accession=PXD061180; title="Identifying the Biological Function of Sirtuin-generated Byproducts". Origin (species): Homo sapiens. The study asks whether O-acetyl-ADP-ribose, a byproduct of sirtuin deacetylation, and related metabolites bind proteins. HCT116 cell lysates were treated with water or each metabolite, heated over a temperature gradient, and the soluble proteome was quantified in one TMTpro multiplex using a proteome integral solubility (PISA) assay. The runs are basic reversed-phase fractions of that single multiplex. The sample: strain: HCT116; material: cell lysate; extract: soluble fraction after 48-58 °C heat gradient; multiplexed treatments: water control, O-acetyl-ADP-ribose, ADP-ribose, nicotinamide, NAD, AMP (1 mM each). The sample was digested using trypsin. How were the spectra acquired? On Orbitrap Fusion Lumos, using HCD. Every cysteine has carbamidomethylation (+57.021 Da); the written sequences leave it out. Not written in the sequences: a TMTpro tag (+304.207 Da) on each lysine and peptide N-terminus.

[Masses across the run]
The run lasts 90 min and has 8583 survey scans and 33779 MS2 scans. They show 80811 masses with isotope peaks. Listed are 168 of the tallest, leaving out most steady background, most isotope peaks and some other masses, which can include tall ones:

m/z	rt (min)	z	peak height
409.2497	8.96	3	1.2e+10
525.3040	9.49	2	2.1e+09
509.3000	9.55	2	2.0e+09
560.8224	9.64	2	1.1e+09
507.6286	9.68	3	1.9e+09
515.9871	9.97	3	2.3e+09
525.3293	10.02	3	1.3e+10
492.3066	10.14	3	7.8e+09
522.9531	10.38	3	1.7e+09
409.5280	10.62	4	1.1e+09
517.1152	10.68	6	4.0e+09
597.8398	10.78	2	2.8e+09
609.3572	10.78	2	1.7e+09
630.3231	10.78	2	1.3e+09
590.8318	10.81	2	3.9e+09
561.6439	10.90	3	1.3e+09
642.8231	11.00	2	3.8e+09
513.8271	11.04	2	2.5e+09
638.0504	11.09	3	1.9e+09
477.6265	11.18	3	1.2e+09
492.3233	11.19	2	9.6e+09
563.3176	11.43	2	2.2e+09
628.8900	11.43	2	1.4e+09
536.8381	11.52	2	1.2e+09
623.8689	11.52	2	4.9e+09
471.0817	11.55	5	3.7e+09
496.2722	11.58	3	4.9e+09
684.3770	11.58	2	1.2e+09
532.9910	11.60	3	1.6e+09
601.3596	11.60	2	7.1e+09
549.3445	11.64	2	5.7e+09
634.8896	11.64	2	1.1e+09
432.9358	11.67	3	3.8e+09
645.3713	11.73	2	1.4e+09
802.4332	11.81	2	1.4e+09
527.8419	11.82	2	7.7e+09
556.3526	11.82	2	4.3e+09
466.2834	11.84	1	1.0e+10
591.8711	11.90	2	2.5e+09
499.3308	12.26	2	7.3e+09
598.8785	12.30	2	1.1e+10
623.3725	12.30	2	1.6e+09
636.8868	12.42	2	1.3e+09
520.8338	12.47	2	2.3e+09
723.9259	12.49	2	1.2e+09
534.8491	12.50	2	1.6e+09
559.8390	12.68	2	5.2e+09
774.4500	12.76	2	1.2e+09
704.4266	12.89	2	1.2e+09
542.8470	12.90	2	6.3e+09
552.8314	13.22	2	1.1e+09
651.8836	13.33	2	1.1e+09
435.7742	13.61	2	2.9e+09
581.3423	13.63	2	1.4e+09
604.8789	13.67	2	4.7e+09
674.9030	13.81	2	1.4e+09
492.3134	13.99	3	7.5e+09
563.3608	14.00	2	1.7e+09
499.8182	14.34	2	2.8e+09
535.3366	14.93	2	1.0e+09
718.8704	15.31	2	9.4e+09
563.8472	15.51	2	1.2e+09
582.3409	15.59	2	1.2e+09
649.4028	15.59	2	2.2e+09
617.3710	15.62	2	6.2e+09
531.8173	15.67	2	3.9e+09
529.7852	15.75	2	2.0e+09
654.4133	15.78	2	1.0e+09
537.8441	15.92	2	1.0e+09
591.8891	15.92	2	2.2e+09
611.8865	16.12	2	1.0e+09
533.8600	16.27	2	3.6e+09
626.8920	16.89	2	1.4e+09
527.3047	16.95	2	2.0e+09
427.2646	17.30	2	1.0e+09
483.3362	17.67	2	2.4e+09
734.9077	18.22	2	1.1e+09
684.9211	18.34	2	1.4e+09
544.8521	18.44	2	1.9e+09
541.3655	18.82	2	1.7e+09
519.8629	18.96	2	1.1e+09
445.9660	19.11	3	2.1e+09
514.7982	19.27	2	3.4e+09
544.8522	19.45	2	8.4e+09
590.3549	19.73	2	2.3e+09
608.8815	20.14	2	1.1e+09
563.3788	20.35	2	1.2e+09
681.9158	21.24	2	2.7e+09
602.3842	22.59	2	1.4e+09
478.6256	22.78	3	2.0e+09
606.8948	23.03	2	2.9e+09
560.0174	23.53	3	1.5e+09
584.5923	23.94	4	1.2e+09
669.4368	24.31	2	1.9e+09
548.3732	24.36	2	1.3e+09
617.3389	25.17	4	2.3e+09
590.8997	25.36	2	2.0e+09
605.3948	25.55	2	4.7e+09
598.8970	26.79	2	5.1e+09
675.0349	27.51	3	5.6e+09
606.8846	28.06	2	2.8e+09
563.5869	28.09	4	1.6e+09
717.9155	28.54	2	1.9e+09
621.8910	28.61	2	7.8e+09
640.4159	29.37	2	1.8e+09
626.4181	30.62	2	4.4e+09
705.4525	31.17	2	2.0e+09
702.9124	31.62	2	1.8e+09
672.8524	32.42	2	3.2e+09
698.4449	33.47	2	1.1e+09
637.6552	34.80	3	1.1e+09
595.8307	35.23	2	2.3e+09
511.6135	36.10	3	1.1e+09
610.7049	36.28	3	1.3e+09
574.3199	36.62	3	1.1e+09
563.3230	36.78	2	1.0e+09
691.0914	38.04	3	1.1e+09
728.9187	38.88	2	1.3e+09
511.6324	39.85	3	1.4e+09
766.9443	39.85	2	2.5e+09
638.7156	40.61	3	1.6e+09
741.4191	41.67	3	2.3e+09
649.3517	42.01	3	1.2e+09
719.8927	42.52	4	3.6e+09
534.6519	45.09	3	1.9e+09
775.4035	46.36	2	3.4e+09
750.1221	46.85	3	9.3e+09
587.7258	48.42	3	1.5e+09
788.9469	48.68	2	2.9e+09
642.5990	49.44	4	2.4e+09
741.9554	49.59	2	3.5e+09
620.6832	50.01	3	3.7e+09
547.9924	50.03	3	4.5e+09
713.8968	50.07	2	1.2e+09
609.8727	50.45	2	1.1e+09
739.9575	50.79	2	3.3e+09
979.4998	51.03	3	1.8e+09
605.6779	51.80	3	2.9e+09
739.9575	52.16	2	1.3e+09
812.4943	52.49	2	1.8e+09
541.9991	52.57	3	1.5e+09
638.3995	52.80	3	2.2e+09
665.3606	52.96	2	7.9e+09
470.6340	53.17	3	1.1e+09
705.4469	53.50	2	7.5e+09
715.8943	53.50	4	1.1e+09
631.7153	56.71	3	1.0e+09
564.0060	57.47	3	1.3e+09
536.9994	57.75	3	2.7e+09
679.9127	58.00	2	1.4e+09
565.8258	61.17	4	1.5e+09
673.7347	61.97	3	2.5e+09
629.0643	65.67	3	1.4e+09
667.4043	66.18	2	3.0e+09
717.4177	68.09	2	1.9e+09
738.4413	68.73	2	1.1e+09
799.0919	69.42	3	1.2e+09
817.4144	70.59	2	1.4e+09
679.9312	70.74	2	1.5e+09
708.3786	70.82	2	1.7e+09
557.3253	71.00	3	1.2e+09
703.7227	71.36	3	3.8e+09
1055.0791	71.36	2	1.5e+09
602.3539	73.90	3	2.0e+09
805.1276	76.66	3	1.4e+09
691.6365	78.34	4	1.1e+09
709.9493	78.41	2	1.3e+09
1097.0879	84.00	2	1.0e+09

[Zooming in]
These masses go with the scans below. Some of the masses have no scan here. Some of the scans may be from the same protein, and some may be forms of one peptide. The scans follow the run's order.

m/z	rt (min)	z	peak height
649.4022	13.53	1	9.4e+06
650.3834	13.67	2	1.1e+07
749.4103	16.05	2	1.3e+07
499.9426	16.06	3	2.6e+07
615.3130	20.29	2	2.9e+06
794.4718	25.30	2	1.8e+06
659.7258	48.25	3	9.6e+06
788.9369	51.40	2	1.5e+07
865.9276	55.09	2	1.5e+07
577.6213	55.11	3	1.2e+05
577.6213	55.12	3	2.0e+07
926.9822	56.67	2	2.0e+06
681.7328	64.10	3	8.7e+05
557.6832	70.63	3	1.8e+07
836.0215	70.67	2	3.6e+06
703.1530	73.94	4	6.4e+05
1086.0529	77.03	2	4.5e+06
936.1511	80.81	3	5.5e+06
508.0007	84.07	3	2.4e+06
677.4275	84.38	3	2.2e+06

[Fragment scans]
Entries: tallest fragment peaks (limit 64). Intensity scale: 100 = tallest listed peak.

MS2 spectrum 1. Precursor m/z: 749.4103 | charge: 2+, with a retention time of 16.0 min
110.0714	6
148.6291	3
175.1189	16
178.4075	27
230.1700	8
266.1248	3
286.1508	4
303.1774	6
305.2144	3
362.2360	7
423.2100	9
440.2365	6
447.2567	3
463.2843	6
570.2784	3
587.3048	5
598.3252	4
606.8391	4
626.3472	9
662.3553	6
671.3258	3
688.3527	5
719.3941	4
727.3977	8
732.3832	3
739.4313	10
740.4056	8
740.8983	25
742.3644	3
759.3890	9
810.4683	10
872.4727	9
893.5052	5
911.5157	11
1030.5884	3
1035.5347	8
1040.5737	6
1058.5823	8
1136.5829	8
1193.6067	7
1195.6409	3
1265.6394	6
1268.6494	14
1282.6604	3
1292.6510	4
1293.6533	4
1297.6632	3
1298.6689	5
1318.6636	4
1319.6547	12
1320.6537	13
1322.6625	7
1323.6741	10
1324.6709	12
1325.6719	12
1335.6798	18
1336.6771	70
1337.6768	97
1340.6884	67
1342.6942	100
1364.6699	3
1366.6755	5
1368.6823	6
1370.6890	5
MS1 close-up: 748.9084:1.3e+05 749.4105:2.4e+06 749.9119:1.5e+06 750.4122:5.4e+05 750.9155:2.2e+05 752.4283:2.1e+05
Putative peptide: GTYLATFHQR
Estimated confidence: almost certain, 99%
Source protein: Eukaryotic translation initiation factor 3 subunit B (EIF3B, P55884)
Peak annotations: 740.8983 = prec-NH3++; 175.1189 = y1+; 911.5157 = b6+; 810.4683 = b5+; 739.4313 = b4+; 872.4727 = y7+; 759.3890 = y6+; 626.3472 = b3+; 423.2100 = y3-NH3+; 1136.5829 = y9+; 740.4056 = prec-H2O++; 1058.5823 = b7+; 1035.5347 = y8+; 362.2360 = b1+; 440.2365 = y3+; 463.2843 = b2+; 1040.5737 = b7-H2O+; 662.3553 = b9++; 303.1774 = y2+; 110.0714 = imm(H); 688.3527 = y5+; 893.5052 = b6-H2O+; 587.3048 = y4+; 598.3252 = b8++; 286.1508 = y2-NH3+; 1195.6409 = b8+; 671.3258 = y5-NH3+; 570.2784 = y4-NH3+; 1030.5884 = a7+; 305.2144 = cleaved tag; 742.3644 = y6-NH3+

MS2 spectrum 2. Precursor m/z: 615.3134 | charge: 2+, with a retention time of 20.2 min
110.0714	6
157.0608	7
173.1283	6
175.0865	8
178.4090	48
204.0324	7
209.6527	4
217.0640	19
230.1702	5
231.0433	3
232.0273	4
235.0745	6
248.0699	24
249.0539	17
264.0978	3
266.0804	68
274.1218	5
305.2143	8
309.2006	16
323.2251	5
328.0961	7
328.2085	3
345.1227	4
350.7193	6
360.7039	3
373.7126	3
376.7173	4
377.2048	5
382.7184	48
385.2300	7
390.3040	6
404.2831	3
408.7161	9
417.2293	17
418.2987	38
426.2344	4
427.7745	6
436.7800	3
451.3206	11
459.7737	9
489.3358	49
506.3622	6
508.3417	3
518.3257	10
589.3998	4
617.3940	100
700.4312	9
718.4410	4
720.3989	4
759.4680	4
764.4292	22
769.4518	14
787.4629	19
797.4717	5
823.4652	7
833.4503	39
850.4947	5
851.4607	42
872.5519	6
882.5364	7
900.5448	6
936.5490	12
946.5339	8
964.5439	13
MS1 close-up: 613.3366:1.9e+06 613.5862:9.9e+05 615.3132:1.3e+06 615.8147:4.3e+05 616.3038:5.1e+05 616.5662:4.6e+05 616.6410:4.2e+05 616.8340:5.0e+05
Putative peptide: LAQM(ox)SICS
Estimated confidence: almost certain, 99%
Source protein: 3'(2'),5'-bisphosphate nucleotidase 1 (BPNT1, O95861)
Peak annotations: 617.3940 = b3+; 266.0804 = y2+; 489.3358 = b2+; 851.4607 = b5+; 833.4503 = b5-H2O+; 418.2987 = b1+; 248.0699 = y2-H2O+; 764.4292 = b4+; 217.0640 = internal M(ox)S-H2O; 787.4629 = b5-CH4SO+; 964.5439 = b6+; 936.5490 = a6+; 700.4312 = b4-CH4SO+; 946.5339 = b6-H2O+; 305.2143 = cleaved tag; 823.4652 = a5+; 235.0745 = internal M(ox)S; 900.5448 = b6-CH4SO+; 390.3040 = a1+; 274.1218 = internal IC; 589.3998 = a3+

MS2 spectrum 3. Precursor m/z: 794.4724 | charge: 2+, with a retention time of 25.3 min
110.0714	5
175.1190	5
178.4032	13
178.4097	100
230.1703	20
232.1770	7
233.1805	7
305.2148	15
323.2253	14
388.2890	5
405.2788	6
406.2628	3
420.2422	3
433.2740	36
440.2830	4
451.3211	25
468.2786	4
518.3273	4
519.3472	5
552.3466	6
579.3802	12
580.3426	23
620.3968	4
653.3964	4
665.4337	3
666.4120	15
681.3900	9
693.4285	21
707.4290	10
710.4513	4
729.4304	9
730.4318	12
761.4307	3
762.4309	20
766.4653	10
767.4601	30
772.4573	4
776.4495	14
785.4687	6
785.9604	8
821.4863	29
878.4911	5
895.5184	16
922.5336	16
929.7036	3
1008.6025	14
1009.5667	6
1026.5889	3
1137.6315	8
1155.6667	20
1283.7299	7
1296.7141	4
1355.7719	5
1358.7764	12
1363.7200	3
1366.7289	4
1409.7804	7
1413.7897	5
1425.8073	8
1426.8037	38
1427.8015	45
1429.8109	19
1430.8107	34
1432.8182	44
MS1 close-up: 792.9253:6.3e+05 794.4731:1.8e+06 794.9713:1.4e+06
Putative peptide: QFLQTSQK
Estimated confidence: almost certain, 99%
Source protein: Isoform 3 of Ethanolamine-phosphate cytidylyltransferase (PCYT2, Q99447-3) (or a close relative)
Peak annotations: 433.2740 = b1+; 767.4601 = y4+; 821.4863 = b4+; 451.3211 = y1+; 580.3426 = b2+; 693.4285 = b3+; 1155.6667 = y7+; 895.5184 = y5+; 922.5336 = b5+; 305.2148 = cleaved tag; 666.4120 = y3+; 1008.6025 = y6+; 579.3802 = y2+; 785.9604 = prec-NH3++; 1137.6315 = b7+; 552.3466 = a2+; 1009.5667 = b6+; 785.4687 = prec-H2O++; 405.2788 = a1+; 878.4911 = y5-NH3+; 665.4337 = a3+

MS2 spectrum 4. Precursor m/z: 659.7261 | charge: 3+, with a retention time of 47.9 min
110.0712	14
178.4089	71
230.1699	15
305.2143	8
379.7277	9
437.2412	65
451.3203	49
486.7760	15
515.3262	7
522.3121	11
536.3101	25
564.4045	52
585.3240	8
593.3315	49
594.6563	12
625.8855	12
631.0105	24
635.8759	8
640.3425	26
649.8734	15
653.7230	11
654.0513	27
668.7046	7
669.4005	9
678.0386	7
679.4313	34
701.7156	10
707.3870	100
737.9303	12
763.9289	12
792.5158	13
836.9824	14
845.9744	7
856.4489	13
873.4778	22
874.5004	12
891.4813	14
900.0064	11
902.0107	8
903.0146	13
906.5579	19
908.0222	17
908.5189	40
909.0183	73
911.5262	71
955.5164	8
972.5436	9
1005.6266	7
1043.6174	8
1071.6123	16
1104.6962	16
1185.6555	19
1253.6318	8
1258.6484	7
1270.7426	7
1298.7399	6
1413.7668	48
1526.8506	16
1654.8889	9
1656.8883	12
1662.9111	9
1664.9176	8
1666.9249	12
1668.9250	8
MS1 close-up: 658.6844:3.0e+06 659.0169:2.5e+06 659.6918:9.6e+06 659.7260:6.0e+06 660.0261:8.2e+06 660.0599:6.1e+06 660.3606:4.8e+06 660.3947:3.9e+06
Putative peptide: ARPEDVVNLDLK
Estimated confidence: almost certain, 99%
Source protein: Beta-parvin (PARVB, Q9HBI1)
Peak annotations: 707.3870 = b10++; 437.2412 = b5++; 564.4045 = y2+; 593.3315 = b8++; 451.3203 = y1+; 1413.7668 = b10+; 679.4313 = y3+; 654.0513 = prec-NH3+++; 536.3101 = b7++; 873.4778 = b5+; 1185.6555 = b8+; 906.5579 = y5+; 1526.8506 = b11+; 1104.6962 = y7+; 1071.6123 = b7+; 486.7760 = b6++; 649.8734 = b9++; 792.5158 = y4+; 856.4489 = b5-NH3+; 763.9289 = b11++; 653.7230 = prec-H2O+++; 972.5436 = b6+; 379.7277 = b4++; 305.2143 = cleaved tag; 955.5164 = b6-NH3+; 1043.6174 = a7+; 515.3262 = b2-NH3+; 1270.7426 = a9+; 1005.6266 = y6+; 1298.7399 = b9+

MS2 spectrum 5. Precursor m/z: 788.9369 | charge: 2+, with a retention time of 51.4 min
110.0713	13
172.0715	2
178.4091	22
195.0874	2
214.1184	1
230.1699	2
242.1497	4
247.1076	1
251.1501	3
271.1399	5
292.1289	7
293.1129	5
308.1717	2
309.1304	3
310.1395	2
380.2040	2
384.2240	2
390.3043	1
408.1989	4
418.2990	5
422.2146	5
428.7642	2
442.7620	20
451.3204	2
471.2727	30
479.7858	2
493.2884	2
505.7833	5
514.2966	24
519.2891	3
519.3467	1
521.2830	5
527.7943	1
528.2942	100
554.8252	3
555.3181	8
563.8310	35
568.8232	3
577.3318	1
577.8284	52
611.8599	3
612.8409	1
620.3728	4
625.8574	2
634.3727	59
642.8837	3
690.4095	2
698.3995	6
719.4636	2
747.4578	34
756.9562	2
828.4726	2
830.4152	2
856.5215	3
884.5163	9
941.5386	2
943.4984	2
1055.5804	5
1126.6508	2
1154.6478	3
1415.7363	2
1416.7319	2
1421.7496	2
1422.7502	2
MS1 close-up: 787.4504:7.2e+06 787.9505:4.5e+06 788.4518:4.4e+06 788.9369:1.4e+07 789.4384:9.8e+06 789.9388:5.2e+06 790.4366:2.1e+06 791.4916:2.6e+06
Putative peptide: LTDIHGNVLQY
Estimated confidence: almost certain, 99%
Source protein: 3'(2'),5'-bisphosphate nucleotidase 1 (BPNT1, O95861)
Peak annotations: 528.2942 = b7++; 634.3727 = b3+; 577.8284 = b8++; 747.4578 = b4+; 471.2727 = b6++; 442.7620 = b5++; 110.0713 = imm(H); 884.5163 = b5+; 292.1289 = y2-H2O+; 698.3995 = b10++; 293.1129 = y2-NH3+; 418.2990 = b1+; 1055.5804 = b7+; 422.2146 = internal IHGN; 271.1399 = internal GNV; 408.1989 = internal HGNV; 242.1497 = internal LQ; 519.2891 = b7-H2O++; 1154.6478 = b8+; 856.5215 = a5+; 309.1304 = internal HGN; 568.8232 = b8-H2O++; 251.1501 = internal IH; 719.4636 = a4+; 310.1395 = y2+; 941.5386 = b6+; 830.4152 = y7+; 172.0715 = internal GN; 943.4984 = y8+; 195.0874 = internal HG; 384.2240 = internal GNVL; 625.8574 = b9-NH3++; 308.1717 = internal IHG; 1126.6508 = a8+; 390.3043 = a1+; 519.3467 = b2+; 214.1184 = internal NV

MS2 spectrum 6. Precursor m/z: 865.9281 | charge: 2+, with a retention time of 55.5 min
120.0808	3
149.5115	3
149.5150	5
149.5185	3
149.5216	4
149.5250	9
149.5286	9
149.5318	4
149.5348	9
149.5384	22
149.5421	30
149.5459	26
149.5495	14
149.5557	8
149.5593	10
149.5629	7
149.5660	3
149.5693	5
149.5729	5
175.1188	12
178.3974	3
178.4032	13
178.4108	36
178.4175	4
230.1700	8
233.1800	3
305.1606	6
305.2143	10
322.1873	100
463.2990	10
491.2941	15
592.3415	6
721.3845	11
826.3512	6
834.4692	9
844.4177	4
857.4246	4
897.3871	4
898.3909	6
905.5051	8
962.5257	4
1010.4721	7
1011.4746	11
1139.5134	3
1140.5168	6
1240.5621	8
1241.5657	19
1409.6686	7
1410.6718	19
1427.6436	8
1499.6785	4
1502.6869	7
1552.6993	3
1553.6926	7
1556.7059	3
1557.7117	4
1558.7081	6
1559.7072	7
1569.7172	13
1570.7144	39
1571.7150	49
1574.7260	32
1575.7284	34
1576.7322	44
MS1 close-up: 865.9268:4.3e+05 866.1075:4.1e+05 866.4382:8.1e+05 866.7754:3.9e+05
Putative peptide: WTELAGCTADFR
Estimated confidence: almost certain, 99%
Source protein: Vesicular integral-membrane protein VIP36 (LMAN2, Q12907)
Peak annotations: 322.1873 = y2+; 491.2941 = b1+; 175.1188 = y1+; 721.3845 = b3+; 305.2143 = cleaved tag; 463.2990 = a1+; 834.4692 = b4+; 905.5051 = b5+; 1240.5621 = y11+; 1409.6686 = b10+; 1010.4721 = y9+; 826.3512 = y7+; 305.1606 = y2-NH3+; 592.3415 = b2+; 897.3871 = y8+; 962.5257 = b6+; 120.0808 = imm(F); 1139.5134 = y10+

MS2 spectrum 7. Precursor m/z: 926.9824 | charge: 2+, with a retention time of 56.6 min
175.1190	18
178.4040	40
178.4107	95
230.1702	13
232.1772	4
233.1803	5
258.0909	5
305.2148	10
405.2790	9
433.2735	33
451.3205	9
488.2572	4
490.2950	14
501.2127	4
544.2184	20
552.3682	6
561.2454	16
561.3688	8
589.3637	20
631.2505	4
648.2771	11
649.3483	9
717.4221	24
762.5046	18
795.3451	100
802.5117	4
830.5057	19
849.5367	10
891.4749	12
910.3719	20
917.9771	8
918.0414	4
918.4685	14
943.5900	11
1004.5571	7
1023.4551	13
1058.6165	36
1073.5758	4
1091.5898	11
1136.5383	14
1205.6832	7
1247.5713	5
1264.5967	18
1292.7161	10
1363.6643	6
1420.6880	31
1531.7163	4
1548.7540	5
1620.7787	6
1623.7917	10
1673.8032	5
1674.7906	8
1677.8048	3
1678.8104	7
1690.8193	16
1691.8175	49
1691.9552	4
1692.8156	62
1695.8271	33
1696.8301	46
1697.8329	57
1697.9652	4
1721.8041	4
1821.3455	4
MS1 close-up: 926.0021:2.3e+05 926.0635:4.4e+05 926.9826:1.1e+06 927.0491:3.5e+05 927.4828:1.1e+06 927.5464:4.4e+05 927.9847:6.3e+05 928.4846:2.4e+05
Putative peptide: QGVQLIDFSPCER
Estimated confidence: almost certain, 99%
Source protein: Eukaryotic translation initiation factor 3 subunit B (EIF3B, P55884)
Peak annotations: 795.3451 = y6+; 1058.6165 = b7+; 433.2735 = b1+; 1420.6880 = y12+; 717.4221 = b4+; 544.2184 = y4-NH3+; 910.3719 = y7+; 589.3637 = b3+; 830.5057 = b5+; 175.1190 = y1+; 1264.5967 = y10+; 561.2454 = y4+; 490.2950 = b2+; 918.4685 = prec-NH3++; 1136.5383 = y9+; 1023.4551 = y8+; 648.2771 = y5+; 943.5900 = b6+; 1292.7161 = b9+; 305.2148 = cleaved tag; 405.2790 = a1+; 561.3688 = a3+; 917.9771 = prec-H2O++; 1205.6832 = b8+; 1363.6643 = y11+; 1247.5713 = y10-NH3+; 258.0909 = internal PC; 802.5117 = a5+; 631.2505 = y5-NH3+

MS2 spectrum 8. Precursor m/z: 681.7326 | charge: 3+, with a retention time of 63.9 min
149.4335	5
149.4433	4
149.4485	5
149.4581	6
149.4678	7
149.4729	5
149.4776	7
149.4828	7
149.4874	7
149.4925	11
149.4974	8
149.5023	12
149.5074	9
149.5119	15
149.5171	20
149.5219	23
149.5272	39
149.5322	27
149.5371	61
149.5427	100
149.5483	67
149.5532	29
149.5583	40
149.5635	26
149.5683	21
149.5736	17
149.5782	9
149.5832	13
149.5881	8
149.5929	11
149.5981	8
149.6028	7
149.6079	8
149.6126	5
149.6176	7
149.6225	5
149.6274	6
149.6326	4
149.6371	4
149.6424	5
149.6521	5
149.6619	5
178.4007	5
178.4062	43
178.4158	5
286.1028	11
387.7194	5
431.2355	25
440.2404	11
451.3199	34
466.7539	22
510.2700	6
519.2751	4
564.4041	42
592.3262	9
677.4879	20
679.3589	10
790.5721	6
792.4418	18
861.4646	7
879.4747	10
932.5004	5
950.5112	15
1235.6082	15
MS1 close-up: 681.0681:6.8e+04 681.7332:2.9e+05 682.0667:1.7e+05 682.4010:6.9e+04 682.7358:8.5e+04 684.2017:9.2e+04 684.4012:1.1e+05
Putative peptide: GTESLSASESLILK
Estimated confidence: almost certain, 99%
Source protein: E3 ubiquitin-protein ligase MYCBP2 (MYCBP2, O75592)
Peak annotations: 564.4041 = y2+; 451.3199 = y1+; 677.4879 = y3+; 792.4418 = b5+; 1235.6082 = b10-H2O+; 950.5112 = b7+; 679.3589 = b4+; 879.4747 = b6+; 592.3262 = b3+; 861.4646 = b6-H2O+; 790.5721 = y4+; 932.5004 = b7-H2O+

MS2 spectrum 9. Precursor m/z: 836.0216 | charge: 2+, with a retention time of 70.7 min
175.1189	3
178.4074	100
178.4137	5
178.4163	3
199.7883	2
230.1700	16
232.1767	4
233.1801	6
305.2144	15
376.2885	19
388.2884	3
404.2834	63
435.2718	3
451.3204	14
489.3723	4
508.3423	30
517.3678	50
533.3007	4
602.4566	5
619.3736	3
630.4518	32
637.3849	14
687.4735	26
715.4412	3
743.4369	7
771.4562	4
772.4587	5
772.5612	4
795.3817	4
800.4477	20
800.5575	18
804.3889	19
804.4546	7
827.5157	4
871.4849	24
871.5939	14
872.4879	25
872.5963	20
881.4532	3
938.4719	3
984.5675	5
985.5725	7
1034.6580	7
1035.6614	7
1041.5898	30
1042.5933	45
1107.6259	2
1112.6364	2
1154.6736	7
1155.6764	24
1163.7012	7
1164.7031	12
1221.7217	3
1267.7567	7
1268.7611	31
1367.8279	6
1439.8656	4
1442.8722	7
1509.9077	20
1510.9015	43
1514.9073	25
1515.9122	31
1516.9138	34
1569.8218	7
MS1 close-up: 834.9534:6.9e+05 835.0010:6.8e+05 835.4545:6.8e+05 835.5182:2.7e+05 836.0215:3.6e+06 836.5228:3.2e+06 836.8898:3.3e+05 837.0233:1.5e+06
Putative peptide: VLIGIAYEGK
Estimated confidence: almost certain, 99%
Source protein: 3'(2'),5'-bisphosphate nucleotidase 1 (BPNT1, O95861)
Peak annotations: 404.2834 = b1+; 517.3678 = b2+; 630.4518 = b3+; 508.3423 = y2+; 1041.5898 = y7+; 687.4735 = b4+; 872.4879 = y5+ M+1; 871.4849 = y5+; 800.4477 = y4+; 376.2885 = a1+; 800.5575 = b5+; 305.2144 = cleaved tag; 871.5939 = b6+; 451.3204 = y1+; 637.3849 = y3+; 1154.6736 = y8+; 1267.7567 = y9+; 1035.6614 = b7+ M+1; 1034.6580 = b7+; 1163.7012 = b8+; 984.5675 = y6+; 602.4566 = a3+; 827.5157 = prec-NH3++; 772.5612 = a5+; 489.3723 = a2+; 619.3736 = y3-H2O+

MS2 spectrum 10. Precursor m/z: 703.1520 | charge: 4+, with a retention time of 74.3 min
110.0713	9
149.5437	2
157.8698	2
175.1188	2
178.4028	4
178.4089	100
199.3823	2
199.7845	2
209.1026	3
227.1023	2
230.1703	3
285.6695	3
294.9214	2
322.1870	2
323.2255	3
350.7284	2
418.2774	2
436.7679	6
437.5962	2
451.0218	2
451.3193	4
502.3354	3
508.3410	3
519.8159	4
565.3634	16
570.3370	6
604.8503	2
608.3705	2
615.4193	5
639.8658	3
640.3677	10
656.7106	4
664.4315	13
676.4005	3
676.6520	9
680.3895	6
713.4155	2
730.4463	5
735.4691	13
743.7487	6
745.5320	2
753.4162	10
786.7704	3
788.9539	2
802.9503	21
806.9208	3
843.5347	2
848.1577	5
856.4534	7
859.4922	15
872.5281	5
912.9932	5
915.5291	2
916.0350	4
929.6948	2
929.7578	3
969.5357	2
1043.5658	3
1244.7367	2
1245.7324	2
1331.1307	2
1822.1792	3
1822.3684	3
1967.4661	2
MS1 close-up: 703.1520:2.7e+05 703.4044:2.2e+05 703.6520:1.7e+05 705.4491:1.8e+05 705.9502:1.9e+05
Putative peptide: KWDTCAP(ox)EVILHAVGGK
Estimated confidence: more likely than not, 70%
Source protein: 3'(2'),5'-bisphosphate nucleotidase 1 (BPNT1, O95861), if the peptide is right
Peak annotations: 565.3634 = y3+; 664.4315 = y4+; 735.4691 = y5+; 110.0713 = imm(H); 856.4534 = b9++; 570.3370 = b4++; 436.7679 = y6++; 872.5281 = y6+; 912.9932 = b10++; 519.8159 = b3++; 451.3193 = y1+; 508.3410 = y2+; 806.9208 = b8++; 322.1870 = internal LHA; 969.5357 = b11++

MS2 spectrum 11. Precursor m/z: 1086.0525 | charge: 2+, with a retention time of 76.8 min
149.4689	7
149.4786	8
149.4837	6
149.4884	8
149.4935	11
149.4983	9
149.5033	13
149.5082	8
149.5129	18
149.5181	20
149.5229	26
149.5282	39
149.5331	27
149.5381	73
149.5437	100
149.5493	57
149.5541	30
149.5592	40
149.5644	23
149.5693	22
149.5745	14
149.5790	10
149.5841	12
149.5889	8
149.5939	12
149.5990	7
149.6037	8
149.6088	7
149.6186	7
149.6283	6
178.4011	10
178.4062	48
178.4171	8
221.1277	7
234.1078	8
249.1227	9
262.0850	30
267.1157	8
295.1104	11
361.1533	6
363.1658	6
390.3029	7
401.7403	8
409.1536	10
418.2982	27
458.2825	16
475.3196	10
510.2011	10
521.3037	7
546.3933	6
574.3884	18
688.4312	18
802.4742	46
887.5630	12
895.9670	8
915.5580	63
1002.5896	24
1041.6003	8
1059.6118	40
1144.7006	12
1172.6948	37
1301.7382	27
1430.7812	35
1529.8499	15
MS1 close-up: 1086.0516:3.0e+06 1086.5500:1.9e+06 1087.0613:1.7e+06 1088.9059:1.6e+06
Putative peptide: LGVNNISGIEEVNM(ox)FTN
Estimated confidence: almost certain, 99%
Source protein: Transcription factor BTF3 (BTF3, P20290)
Peak annotations: 915.5580 = b6+; 802.4742 = b5+; 1059.6118 = b8+; 1172.6948 = b9+; 1430.7812 = b11+; 1301.7382 = b10+; 418.2982 = b1+; 1002.5896 = b7+; 574.3884 = b3+; 688.4312 = b4+; 1529.8499 = b12+; 887.5630 = a6+; 1144.7006 = a9+; 510.2011 = y4-H2O+; 409.1536 = internal NM(ox)F; 475.3196 = b2+; 1041.6003 = b8-H2O+; 234.1078 = y2+; 390.3029 = a1+; 363.1658 = y3-H2O+; 361.1533 = internal VNM(ox); 546.3933 = a3+

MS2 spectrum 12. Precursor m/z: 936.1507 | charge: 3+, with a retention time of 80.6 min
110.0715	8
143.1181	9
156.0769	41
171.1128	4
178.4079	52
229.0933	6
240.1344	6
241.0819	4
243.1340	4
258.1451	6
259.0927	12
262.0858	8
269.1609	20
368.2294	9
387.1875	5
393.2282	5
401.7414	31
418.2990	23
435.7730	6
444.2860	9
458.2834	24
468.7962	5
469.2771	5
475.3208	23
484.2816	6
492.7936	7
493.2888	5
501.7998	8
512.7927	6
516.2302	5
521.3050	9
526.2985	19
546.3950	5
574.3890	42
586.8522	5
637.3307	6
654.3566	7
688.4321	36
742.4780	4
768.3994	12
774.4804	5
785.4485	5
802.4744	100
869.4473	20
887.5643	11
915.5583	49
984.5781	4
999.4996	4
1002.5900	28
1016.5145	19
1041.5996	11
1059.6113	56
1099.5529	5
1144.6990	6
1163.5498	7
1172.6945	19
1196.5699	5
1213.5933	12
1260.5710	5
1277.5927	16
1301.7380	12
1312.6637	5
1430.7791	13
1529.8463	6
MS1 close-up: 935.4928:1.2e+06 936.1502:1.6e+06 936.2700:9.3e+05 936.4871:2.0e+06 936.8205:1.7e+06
Relative to scan 11, this peptide measures about 635.34 Da heavier. Shared peaks include scan 11's b5+, b6+, b7+, b8+, b9+, b10+, b11+ and b12+. Shifted by that mass: that scan's y2+ to 869.4473 (y8+ here).
Putative peptide: LGVNNISGIEEVNM(ox)FTNQGTVIH
Estimated confidence: almost certain, 99%
Source protein: Transcription factor BTF3 (BTF3, P20290)
Peak annotations: 802.4744 = b5+; 1059.6113 = b8+; 915.5583 = b6+; 574.3890 = b3+; 156.0769 = y1+; 688.4321 = b4+; 1002.5900 = b7+; 418.2990 = b1+; 475.3208 = b2+; 269.1609 = y2+; 869.4473 = y8+; 526.2985 = y5+; 1172.6945 = b9+; 1016.5145 = y9+; 1277.5927 = y11+; 1430.7791 = b11+; 1301.7380 = b10+; 768.3994 = y7+; 1213.5933 = y11-CH4SO+; 259.0927 = internal EE; 887.5643 = a6+; 1041.5996 = b8-H2O+; 143.1181 = internal GI-CO; 368.2294 = y3+; 110.0715 = imm(H); 262.0858 = internal NM(ox); 654.3566 = y6+; 1163.5498 = y10+; 240.1344 = internal ISG-H2O; 229.0933 = internal NN; 258.1451 = internal ISG; 637.3307 = y6-NH3+; 1529.8463 = b12+; 1144.6990 = a9+; 469.2771 = y4+; 774.4804 = a5+; 1312.6637 = y12-CH4SO+; 387.1875 = internal SGIE; 1099.5529 = y10-CH4SO+; 785.4485 = b5-NH3+; 1260.5710 = y11-NH3+; 546.3950 = a3+; 241.0819 = internal EE-H2O; 984.5781 = b7-H2O+; 171.1128 = internal GI; 243.1340 = internal IE

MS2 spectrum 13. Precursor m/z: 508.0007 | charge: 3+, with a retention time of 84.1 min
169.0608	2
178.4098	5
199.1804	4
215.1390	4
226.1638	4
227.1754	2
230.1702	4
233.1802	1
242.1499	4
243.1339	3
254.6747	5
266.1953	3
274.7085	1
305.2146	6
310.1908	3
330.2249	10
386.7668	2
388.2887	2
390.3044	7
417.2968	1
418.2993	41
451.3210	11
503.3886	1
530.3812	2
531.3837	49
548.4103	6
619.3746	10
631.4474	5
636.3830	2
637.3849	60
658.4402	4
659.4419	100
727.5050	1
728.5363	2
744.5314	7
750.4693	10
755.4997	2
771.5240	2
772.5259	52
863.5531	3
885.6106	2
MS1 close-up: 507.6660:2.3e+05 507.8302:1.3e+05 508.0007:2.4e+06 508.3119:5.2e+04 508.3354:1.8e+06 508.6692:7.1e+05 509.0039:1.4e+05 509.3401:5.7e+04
Putative peptide: IIQLIEGK
Estimated confidence: almost certain, 99%
Source protein: 3'(2'),5'-bisphosphate nucleotidase 1 (BPNT1, O95861)
Peak annotations: 659.4419 = b3+; 637.3849 = y3+; 772.5259 = b4+; 531.3837 = b2+; 418.2993 = b1+; 451.3210 = y1+; 750.4693 = y4+; 619.3746 = y3-H2O+; 744.5314 = a4+; 390.3044 = a1+; 305.2146 = cleaved tag; 631.4474 = a3+; 254.6747 = y2++; 199.1804 = internal LI-CO; 226.1638 = y1++; 242.1499 = internal IQ; 215.1390 = internal IE-CO; 243.1339 = internal IE; 310.1908 = y3-H2O++; 863.5531 = y5+; 885.6106 = b5+; 755.4997 = b4-NH3+; 227.1754 = internal LI; 503.3886 = a2+

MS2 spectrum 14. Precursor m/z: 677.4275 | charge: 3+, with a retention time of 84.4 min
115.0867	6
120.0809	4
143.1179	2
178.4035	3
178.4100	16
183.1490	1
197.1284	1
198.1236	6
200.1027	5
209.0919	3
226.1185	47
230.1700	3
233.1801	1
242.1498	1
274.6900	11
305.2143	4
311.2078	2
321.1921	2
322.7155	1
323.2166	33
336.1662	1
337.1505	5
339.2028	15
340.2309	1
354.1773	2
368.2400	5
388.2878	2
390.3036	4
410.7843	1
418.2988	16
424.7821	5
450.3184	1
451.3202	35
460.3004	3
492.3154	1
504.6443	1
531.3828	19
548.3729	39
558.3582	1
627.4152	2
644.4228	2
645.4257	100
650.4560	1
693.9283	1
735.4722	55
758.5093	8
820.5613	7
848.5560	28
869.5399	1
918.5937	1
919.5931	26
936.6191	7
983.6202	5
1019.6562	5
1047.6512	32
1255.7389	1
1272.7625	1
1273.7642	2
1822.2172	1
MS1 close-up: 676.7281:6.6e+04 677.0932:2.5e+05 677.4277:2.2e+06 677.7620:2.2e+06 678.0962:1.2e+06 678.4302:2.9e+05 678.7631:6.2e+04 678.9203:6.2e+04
Putative peptide: LLFGIAQPQLPPK
Estimated confidence: almost certain, 99%
Source protein: GPI-anchor transamidase component PIGS (PIGS, Q96S52)
Peak annotations: 645.4257 = y3+; 735.4722 = b4+; 226.1185 = internal QP; 548.3729 = y2+; 451.3202 = y1+; 323.2166 = y3++; 1047.6512 = b7+; 848.5560 = b5+; 919.5931 = b6+; 531.3828 = b2+; 418.2988 = b1+; 339.2028 = internal PQL; 274.6900 = y2++; 758.5093 = y4+; 820.5613 = a5+; 198.1236 = internal QP-CO; 1019.6562 = a7+; 200.1027 = internal AQ; 983.6202 = y6+; 305.2143 = cleaved tag; 120.0809 = imm(F); 390.3036 = a1+; 627.4152 = y3-H2O+; 354.1773 = internal QPQ; 1273.7642 = b9+ M+1; 492.3154 = y6++; 650.4560 = a3+; 1272.7625 = b9+; 1255.7389 = b9-NH3+; 869.5399 = y5-NH3+; 242.1498 = internal QL

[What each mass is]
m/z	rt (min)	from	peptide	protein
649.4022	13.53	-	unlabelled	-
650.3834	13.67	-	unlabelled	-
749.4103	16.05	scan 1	GTYLATFHQR	EIF3B
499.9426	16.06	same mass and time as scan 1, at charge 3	GTYLATFHQR	EIF3B
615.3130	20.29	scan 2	LAQM(ox)SICS	BPNT1
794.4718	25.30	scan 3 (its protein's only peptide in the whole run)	QFLQTSQK	PCYT2 (or a close relative) (rests on one peptide)
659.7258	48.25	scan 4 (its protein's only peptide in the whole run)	ARPEDVVNLDLK	PARVB (rests on one peptide)
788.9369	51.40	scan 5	LTDIHGNVLQY	BPNT1
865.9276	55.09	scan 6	WTELAGCTADFR	LMAN2
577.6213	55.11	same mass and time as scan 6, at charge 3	WTELAGCTADFR	LMAN2
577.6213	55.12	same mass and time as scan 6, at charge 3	WTELAGCTADFR	LMAN2
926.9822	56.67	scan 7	QGVQLIDFSPCER	EIF3B
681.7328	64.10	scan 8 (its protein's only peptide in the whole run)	GTESLSASESLILK	MYCBP2 (rests on one peptide)
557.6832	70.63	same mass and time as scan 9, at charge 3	VLIGIAYEGK	BPNT1
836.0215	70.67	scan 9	VLIGIAYEGK	BPNT1
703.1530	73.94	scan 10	KWDTCAP(ox)EVILHAVGGK (uncertain)	BPNT1, if the peptide is right
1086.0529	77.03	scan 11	LGVNNISGIEEVNM(ox)FTN	BTF3
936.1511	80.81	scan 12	LGVNNISGIEEVNM(ox)FTNQGTVIH	BTF3
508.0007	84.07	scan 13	IIQLIEGK	BPNT1
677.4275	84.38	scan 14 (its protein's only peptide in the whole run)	LLFGIAQPQLPPK	PIGS (rests on one peptide)

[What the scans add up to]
- Scans 1 and 7: 2 peptides of Eukaryotic translation initiation factor 3 subunit B (EIF3B, P55884). These scans cover residues 346-355 and 374-386 of its 814 residues.
- Scans 2, 5, 9 and 13: 4 peptides of 3'(2'),5'-bisphosphate nucleotidase 1 (BPNT1, O95861). These scans cover residues 53-60, 135-144, 225-232 and 262-272 of its 308 residues. Scan 10 may belong here too.
- Scans 11 and 12: 2 peptides of Transcription factor BTF3 (BTF3, P20290). These scans cover residues 95-117 of its 206 residues.